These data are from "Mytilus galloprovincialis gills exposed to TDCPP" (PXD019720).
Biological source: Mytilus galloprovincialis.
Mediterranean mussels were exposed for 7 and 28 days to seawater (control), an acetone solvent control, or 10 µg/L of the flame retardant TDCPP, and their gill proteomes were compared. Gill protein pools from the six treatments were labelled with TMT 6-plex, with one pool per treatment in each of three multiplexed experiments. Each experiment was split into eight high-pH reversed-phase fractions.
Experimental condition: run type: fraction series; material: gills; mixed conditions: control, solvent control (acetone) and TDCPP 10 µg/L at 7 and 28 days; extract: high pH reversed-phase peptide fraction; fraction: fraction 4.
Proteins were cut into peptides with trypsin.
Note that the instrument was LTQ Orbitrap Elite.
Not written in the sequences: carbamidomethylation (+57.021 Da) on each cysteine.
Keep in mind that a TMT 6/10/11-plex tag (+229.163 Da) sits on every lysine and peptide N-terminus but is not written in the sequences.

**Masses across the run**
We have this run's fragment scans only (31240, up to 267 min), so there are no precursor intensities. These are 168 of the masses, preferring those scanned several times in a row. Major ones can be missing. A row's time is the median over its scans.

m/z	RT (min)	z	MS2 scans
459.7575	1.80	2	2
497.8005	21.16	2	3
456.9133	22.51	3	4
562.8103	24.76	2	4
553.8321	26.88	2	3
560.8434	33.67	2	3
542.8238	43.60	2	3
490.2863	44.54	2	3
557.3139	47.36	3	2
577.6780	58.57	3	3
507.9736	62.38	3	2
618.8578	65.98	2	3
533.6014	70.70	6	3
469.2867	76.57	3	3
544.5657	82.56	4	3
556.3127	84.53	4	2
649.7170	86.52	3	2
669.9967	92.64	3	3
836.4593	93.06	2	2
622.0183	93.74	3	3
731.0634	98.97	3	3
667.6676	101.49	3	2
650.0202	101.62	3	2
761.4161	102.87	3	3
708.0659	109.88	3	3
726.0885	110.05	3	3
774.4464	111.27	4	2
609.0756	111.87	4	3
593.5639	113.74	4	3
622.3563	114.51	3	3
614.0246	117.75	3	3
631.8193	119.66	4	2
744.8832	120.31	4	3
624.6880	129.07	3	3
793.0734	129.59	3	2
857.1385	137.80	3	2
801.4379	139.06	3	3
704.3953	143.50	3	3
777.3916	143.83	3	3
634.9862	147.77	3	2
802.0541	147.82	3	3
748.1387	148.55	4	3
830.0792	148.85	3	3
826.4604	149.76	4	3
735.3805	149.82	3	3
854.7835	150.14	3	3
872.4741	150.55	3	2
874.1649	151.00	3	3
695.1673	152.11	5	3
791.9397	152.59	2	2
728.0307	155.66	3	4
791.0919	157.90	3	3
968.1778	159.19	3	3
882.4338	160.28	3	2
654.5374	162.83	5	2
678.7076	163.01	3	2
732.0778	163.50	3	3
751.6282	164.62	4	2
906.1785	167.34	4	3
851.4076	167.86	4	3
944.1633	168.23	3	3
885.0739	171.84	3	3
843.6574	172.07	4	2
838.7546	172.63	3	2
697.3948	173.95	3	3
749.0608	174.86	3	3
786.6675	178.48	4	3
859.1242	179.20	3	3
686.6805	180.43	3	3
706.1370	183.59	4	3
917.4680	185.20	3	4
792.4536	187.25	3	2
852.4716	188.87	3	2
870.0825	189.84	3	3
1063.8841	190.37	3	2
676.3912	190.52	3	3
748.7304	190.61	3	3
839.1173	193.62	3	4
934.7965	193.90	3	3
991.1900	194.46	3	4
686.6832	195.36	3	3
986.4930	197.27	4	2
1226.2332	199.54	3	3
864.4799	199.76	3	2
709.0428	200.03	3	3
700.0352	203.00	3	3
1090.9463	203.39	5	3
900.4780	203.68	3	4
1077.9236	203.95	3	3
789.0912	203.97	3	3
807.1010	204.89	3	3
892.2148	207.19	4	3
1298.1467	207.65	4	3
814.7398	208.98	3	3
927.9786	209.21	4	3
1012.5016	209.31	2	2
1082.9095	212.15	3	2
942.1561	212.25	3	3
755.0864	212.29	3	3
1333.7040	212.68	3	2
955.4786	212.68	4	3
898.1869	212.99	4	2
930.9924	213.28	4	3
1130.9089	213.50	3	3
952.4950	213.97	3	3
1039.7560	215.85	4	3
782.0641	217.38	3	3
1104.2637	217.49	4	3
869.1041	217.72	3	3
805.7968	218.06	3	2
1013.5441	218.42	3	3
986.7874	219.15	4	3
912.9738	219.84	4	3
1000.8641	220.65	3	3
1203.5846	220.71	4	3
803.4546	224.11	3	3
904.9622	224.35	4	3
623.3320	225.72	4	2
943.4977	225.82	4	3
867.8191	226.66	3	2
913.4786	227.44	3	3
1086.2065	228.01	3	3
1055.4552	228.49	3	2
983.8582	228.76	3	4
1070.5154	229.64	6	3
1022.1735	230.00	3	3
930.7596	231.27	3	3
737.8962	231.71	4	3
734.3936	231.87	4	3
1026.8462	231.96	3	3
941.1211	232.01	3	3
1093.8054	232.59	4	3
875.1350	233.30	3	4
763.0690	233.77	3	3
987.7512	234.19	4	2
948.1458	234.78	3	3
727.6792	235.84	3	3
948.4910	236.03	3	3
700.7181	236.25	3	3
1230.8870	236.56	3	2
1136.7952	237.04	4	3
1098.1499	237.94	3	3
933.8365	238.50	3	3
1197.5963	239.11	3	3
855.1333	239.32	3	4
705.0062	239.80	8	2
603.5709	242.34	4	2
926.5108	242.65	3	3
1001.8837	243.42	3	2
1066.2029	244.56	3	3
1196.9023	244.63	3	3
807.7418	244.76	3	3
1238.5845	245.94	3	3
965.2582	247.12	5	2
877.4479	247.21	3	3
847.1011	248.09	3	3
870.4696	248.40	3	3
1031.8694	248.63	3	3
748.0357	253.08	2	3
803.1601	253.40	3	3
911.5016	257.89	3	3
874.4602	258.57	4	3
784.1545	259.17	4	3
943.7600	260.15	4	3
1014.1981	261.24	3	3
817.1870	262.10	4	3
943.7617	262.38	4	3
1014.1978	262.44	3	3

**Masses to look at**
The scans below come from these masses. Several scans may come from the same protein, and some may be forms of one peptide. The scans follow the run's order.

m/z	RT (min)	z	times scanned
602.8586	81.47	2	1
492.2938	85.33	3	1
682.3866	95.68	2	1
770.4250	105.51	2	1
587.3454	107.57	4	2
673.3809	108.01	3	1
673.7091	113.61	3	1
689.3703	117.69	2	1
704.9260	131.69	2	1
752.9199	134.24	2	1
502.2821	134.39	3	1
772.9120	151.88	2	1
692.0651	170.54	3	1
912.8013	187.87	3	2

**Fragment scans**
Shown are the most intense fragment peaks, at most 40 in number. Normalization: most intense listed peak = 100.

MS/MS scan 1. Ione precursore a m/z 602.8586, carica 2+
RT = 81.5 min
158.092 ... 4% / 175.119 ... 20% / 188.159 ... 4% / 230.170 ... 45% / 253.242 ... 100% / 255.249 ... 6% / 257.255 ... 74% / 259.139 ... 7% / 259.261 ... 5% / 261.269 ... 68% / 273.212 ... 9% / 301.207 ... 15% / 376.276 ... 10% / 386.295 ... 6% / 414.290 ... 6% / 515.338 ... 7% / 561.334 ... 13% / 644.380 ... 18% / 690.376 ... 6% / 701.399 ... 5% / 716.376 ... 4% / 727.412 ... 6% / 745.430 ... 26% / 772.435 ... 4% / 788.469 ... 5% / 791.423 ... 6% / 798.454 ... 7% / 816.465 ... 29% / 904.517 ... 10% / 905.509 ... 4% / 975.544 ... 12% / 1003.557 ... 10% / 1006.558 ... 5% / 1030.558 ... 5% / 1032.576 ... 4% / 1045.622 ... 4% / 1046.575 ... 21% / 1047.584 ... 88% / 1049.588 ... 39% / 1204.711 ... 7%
Annotated peaks:
175.119: y1
561.334: y5
690.376: y6
791.423: y7
301.207: b1
414.290: b2
515.338: b3
644.380: b4
745.430: b5
816.465: b6
158.092: y1-NH3
259.139: y2-NH3
727.412: b5-H2O
798.454: b6-H2O
273.212: a1
386.295: a2
788.469: a6
1204.711: precursor
230.170: cleaved tag
Candidate: ALTETAITR (prob. 99%)

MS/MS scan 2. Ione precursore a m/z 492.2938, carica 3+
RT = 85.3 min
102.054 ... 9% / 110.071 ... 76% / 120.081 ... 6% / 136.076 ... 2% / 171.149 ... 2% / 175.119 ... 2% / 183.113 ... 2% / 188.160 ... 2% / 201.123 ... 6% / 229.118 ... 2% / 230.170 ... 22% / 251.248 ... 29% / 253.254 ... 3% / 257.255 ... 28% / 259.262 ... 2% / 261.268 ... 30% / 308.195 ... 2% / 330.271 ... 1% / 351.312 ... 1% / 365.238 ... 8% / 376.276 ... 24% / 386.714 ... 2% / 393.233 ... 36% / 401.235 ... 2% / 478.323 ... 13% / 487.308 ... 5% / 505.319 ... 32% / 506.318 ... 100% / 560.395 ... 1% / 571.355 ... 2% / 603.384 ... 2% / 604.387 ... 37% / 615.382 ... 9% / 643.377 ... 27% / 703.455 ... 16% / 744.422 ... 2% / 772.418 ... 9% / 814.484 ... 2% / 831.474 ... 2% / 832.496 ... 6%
Annotated peaks:
376.276: y1
505.319: y2
604.387: y3
703.455: y4
832.496: y5
393.233: b1
506.318: b2
643.377: b3
772.418: b4
386.714: b4++
487.308: y2-H2O
814.484: y5-H2O
365.238: a1
478.323: a2
615.382: a3
744.422: a4
201.123: internal-EV-CO
229.118: internal-EV
102.054: Imm-E
110.071: Imm-H
136.076: Imm-Y
230.170: cleaved tag
Candidate: YLHEVVEK (prob. 99%)

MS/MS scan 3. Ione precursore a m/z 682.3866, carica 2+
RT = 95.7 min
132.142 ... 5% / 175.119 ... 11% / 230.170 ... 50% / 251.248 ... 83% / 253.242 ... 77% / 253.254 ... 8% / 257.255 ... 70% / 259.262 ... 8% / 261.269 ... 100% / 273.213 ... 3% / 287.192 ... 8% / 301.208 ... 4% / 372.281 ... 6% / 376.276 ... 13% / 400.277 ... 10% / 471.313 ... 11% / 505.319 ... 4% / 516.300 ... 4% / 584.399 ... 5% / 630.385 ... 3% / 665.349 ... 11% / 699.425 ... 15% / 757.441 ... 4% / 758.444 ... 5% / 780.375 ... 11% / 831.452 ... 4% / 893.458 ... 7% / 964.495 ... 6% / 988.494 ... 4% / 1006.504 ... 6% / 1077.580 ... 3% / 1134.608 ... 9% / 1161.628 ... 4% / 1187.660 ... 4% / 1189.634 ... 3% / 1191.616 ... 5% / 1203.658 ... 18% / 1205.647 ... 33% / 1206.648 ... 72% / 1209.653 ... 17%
Annotated peaks:
376.276: y1
505.319: y2
665.349: y3
780.375: y4
893.458: y5
964.495: y6
1077.580: y7
287.192: b1
400.277: b2
471.313: b3
584.399: b4
699.425: b5
988.494: b7
372.281: a2
230.170: cleaved tag
Candidate: GLAIDCEK (prob. 99%)

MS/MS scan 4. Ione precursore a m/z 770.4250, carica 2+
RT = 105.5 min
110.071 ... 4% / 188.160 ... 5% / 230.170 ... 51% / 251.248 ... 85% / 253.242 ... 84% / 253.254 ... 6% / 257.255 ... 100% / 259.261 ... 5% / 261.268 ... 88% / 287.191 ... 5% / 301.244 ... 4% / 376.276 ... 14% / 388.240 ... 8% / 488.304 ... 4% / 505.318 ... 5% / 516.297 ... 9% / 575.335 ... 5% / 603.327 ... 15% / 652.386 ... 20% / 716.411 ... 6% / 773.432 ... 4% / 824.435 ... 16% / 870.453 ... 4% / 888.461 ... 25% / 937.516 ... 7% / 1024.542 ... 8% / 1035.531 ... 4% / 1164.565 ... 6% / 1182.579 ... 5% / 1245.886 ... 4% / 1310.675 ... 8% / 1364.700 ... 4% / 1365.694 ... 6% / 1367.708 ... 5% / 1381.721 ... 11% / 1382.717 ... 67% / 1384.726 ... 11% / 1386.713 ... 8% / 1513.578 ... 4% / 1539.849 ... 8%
Annotated peaks:
376.276: y1
505.318: y2
652.386: y3
824.435: y5
937.516: y6
1024.542: y7
287.191: b1
388.240: b2
516.297: b3
603.327: b4
716.411: b5
773.432: b6
888.461: b7
1035.531: b8
1164.565: b9
870.453: b7-H2O
488.304: a3
575.335: a4
1539.849: precursor
230.170: cleaved tag
Candidate: GTQSLGDFEK (prob. 99%)

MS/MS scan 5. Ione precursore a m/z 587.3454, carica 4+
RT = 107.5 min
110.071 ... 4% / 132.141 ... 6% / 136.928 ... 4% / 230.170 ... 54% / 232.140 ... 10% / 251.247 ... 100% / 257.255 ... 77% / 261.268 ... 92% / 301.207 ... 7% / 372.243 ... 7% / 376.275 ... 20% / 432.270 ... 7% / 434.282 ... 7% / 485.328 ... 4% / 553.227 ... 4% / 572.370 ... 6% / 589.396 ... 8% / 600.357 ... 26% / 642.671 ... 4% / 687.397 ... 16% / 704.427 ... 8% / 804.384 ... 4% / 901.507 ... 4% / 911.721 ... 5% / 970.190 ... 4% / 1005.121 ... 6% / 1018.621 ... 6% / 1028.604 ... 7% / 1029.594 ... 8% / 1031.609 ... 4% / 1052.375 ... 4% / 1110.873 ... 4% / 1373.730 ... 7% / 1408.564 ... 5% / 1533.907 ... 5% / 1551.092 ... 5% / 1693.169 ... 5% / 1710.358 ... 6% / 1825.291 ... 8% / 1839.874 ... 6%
Annotated peaks:
376.275: y1
589.396: y3
704.427: y4
301.207: b1
372.243: b2
485.328: b3
600.357: b4
572.370: y3-NH3
687.397: y4-NH3
1029.594: y7-H2O
230.170: cleaved tag
Candidate: AALDKLDNTEIN[+0.9840]GRK (prob. 65%)

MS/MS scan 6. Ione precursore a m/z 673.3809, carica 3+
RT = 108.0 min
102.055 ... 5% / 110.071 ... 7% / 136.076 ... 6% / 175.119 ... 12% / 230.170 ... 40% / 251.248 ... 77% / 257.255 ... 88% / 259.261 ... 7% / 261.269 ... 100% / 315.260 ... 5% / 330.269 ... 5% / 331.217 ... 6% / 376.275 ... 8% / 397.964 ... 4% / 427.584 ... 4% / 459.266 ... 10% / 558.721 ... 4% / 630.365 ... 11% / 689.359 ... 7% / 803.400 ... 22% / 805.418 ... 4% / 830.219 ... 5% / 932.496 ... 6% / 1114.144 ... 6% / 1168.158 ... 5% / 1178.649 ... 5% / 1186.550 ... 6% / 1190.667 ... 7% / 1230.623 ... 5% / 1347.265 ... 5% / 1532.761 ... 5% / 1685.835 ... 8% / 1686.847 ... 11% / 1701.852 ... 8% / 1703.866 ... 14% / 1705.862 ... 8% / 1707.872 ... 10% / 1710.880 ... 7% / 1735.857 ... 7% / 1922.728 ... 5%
Annotated peaks:
175.119: y1
459.266: y4
689.359: y6
803.400: y7
331.217: b1
630.365: b4
102.055: Imm-E
230.170: cleaved tag
Candidate: TALDKLDNTEINGR (prob. 90%)

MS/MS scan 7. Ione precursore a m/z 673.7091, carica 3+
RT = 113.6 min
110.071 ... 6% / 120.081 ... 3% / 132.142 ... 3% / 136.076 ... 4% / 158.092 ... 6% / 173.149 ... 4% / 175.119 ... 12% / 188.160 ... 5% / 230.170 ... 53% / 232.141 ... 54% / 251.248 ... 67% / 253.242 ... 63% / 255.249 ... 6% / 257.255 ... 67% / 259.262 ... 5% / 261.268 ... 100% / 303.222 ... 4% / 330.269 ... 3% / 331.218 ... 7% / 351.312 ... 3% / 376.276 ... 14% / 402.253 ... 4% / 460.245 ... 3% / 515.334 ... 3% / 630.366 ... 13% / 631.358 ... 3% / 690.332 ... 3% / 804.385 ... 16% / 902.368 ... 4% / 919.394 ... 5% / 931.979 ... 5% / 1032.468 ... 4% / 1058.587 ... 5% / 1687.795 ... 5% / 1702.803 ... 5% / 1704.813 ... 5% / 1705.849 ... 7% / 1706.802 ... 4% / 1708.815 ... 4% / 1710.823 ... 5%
Relative to scan 6, the neutral mass is about 0.98 Da heavier. Shared peaks include scan 6's b1, b4 and y1. Moved by the same mass: that scan's y4 to 460.245, y6 to 690.332, y7 to 804.385.
Annotated peaks:
175.119: y1
232.141: y2
460.245: y4
690.332: y6
804.385: y7
919.394: y8
331.218: b1
402.253: b2
515.334: b3
630.366: b4
158.092: y1-NH3
902.368: y8-NH3
303.222: a1
230.170: cleaved tag
Candidate: TALDKLDNTEIN[+0.9840]GR (prob. 99%)

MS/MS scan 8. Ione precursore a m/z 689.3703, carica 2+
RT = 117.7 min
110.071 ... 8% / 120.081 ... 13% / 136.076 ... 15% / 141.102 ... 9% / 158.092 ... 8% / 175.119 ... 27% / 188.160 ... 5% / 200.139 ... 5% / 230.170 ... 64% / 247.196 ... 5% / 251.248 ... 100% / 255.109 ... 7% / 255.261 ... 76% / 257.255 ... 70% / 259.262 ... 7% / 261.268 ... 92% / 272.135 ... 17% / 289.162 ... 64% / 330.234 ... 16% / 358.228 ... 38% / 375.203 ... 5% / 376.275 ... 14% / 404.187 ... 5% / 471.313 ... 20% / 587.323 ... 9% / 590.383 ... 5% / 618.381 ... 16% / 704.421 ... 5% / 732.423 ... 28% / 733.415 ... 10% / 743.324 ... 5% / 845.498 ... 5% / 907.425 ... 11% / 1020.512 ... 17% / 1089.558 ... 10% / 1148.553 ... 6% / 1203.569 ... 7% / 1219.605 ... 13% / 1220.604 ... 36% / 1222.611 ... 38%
Annotated peaks:
175.119: y1
289.162: y2
404.187: y3
907.425: y7
1020.512: y8
358.228: b1
471.313: b2
618.381: b3
732.423: b4
158.092: y1-NH3
272.135: y2-NH3
743.324: y6-NH3
330.234: a1
590.383: a3
375.203: internal-LFN
120.081: Imm-F
230.170: cleaved tag
Candidate: QLFNIEDNR (prob. 99%)

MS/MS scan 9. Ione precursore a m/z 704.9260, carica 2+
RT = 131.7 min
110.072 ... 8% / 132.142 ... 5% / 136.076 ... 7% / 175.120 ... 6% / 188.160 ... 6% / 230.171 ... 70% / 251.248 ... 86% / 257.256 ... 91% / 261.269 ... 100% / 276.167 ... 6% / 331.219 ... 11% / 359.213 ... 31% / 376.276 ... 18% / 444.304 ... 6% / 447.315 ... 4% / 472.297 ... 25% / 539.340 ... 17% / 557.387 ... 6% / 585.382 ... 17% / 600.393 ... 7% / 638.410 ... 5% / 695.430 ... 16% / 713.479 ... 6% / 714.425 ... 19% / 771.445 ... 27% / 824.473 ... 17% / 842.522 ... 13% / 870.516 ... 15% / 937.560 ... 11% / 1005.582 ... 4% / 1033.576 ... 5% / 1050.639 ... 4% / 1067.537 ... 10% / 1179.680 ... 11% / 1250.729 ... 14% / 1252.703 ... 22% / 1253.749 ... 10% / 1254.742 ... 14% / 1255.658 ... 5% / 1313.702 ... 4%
Annotated peaks:
376.276: y1
539.340: y2
638.410: y3
695.430: y4
824.473: y5
937.560: y6
1050.639: y7
359.213: b1
472.297: b2
585.382: b3
714.425: b4
771.445: b5
870.516: b6
1033.576: b7
331.219: a1
444.304: a2
557.387: a3
842.522: a6
136.076: Imm-Y
230.171: cleaved tag
Candidate: ELLEGVYK (prob. 99%)
Looks chimeric with: ISGLIYEETR (2+, m/z 705.40): y1 175.120, y2 276.167, b4 600.393, b5 713.479, b7 1005.582, y9 1067.537

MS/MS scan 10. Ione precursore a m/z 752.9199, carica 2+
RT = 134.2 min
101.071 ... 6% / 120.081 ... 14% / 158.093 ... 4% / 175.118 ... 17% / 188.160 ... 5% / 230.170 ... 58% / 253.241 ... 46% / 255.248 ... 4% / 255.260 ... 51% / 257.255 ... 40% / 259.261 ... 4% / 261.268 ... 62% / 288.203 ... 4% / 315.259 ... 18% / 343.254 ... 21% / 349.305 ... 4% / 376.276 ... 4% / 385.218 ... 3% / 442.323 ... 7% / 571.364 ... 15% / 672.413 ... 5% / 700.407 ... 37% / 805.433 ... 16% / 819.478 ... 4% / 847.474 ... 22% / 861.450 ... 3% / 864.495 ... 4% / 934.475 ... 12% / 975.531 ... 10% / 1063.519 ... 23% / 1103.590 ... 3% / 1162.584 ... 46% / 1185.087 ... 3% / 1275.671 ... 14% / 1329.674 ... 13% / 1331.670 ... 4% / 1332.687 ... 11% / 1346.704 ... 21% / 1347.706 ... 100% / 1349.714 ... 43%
Annotated peaks:
175.118: y1
288.203: y2
805.433: y6
934.475: y7
1063.519: y8
1162.584: y9
343.254: b1
442.323: b2
571.364: b3
700.407: b4
847.474: b5
975.531: b6
1103.590: b7
158.093: y1-NH3
385.218: y3-NH3
315.259: a1
672.413: a4
819.478: a5
101.071: Imm-Q
120.081: Imm-F
230.170: cleaved tag
Candidate: IVEEFQQNLR (prob. 99%)

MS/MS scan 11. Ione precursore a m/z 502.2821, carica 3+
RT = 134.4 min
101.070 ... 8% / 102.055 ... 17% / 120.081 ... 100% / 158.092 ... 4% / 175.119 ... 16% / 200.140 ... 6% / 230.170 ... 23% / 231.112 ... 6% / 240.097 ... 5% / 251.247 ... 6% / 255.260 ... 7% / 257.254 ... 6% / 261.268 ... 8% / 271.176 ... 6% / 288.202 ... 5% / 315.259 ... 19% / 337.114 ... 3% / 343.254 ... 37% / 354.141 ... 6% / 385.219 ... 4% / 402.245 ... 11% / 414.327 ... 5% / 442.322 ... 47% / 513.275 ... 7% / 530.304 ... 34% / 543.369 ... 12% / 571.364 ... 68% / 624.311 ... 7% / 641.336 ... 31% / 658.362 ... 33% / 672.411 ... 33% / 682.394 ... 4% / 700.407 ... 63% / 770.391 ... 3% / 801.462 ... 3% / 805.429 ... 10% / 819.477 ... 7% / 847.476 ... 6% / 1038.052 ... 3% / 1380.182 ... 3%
Same neutral mass as scan 10, at another charge and at about the same time. The peaks in common include that scan's b1, b2, b3, b4, b5, y1, y2 and y6.
Annotated peaks:
175.119: y1
288.202: y2
402.245: y3
530.304: y4
658.362: y5
805.429: y6
343.254: b1
442.322: b2
571.364: b3
700.407: b4
847.476: b5
158.092: y1-NH3
271.176: y2-NH3
385.219: y3-NH3
513.275: y4-NH3
641.336: y5-NH3
682.394: b4-H2O
315.259: a1
414.327: a2
543.369: a3
672.411: a4
819.477: a5
101.070: Imm-Q
102.055: Imm-E
120.081: Imm-F
230.170: cleaved tag
Candidate: IVEEFQQNLR (prob. 99%)

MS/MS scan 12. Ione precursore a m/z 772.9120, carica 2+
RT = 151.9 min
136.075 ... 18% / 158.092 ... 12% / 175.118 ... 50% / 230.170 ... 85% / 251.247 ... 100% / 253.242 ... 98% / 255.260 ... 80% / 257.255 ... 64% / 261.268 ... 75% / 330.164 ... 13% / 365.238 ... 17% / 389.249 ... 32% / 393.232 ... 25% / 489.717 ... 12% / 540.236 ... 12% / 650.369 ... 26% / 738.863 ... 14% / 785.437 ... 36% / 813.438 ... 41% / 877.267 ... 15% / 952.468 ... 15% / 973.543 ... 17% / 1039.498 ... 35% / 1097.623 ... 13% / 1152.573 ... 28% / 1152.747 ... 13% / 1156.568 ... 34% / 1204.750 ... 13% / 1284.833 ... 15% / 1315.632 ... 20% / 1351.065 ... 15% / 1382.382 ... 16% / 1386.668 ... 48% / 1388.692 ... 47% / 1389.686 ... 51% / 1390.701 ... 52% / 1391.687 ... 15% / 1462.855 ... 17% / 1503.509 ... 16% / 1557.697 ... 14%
Annotated peaks:
175.118: y1
389.249: y3
952.468: y8
1039.498: y9
393.232: b1
650.369: b4
813.438: b5
1156.568: b8
158.092: y1-NH3
365.238: a1
785.437: a5
330.164: internal-DLT
136.075: Imm-Y
230.170: cleaved tag
Candidate: YLSGYVEDLTR (prob. 99%)

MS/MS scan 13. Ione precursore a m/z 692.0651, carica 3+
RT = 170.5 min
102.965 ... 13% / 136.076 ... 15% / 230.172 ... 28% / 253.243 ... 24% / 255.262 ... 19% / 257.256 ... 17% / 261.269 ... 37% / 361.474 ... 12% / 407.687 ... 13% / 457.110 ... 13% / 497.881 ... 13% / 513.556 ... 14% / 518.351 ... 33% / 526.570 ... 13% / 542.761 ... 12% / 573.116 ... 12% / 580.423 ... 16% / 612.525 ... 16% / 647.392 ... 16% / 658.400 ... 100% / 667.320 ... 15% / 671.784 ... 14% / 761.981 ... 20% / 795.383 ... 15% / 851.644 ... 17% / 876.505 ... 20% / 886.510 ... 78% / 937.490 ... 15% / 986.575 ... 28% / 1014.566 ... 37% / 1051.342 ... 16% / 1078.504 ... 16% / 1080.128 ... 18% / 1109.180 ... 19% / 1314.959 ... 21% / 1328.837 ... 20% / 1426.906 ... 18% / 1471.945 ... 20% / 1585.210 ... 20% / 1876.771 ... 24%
Annotated peaks:
518.351: y3
647.392: y4
876.505: y6
658.400: b4
886.510: b6
1014.566: b7
986.575: a7
230.172: cleaved tag
Candidate: SLLDIDQIATQEAAK (prob. 90%)

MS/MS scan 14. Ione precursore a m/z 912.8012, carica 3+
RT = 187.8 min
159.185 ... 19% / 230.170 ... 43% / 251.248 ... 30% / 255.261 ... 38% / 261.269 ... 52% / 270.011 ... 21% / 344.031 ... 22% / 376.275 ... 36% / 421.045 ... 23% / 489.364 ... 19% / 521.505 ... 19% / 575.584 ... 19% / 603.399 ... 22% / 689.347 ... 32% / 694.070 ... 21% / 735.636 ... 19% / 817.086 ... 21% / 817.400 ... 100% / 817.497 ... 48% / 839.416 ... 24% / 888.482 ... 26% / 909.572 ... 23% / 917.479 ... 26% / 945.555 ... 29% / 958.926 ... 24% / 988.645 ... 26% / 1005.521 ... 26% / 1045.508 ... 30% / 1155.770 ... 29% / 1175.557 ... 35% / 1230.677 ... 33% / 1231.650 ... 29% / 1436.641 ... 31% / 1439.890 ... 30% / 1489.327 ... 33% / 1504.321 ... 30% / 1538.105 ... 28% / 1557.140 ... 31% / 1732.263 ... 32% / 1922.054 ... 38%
Annotated peaks:
376.275: y1
489.364: y2
603.399: y3
817.497: y5
945.555: y6
689.347: b4
817.400: b5
1045.508: b7
1436.641: b10
230.170: cleaved tag
Candidate: SWADQVEEFDINQQVDNLK (prob. 99%)

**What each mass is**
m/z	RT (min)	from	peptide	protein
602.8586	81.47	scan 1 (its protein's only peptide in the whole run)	ALTETAITR	Sidoreflexin (A0A8B6FBT1) (rests on one peptide)
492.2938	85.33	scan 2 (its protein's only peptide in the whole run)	YLHEVVEK	Cohesin complex subunit SA-1/2 (A0A8B6F8G9) (rests on one peptide)
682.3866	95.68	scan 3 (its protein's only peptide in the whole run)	GLAIDCEK	Spartin (A0A8B6HPY7) (rests on one peptide)
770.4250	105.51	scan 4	GTQSLGDFEK	a variant or close relative of Arachidonate 5-lipoxygenase (A0A8B6EVT8)
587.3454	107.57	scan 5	AALDKLDNTEIN[+0.9840]GRK (uncertain)	Splicing factor, arginine/serine-rich 4/5/6 (A0A8B6FSC3), if the peptide is right
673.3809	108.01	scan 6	TALDKLDNTEINGR	a variant or close relative of Splicing factor, arginine/serine-rich 4/5/6 (A0A8B6FSC3)
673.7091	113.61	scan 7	TALDKLDNTEIN[+0.9840]GR	a variant or close relative of Splicing factor, arginine/serine-rich 4/5/6 (A0A8B6FSC3)
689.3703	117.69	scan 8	QLFNIEDNR	EF-hand domain-containing protein (A0A8B6G050)
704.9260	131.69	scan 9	ELLEGVYK	RNA helicase (A0A8B6G7L2)
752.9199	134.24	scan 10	IVEEFQQNLR	Arachidonate 5-lipoxygenase (A0A8B6EVT8)
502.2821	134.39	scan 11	IVEEFQQNLR	Arachidonate 5-lipoxygenase (A0A8B6EVT8)
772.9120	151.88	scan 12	YLSGYVEDLTR	EF-hand domain-containing protein (A0A8B6G050)
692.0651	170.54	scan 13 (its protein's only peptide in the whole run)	SLLDIDQIATQEAAK	Macro domain-containing protein (A0A8B6GZF0) (rests on one peptide)
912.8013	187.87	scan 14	SWADQVEEFDINQQVDNLK	RNA helicase (A0A8B6G7L2)

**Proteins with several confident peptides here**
- Scans 4, 10 and 11: 2 peptides of Arachidonate 5-lipoxygenase (MGAL_10B037563, A0A8B6EVT8) or of its close relatives.
- Scans 8 and 12: 2 peptides of EF-hand domain-containing protein (MGAL_10B057495, A0A8B6G050). These scans cover residues 194-202 and 302-312 of its 777 residues.
- Scans 9 and 14: 2 peptides of RNA helicase (MGAL_10B010977, A0A8B6G7L2). These scans cover residues 75-93 and 181-188 of its 310 residues.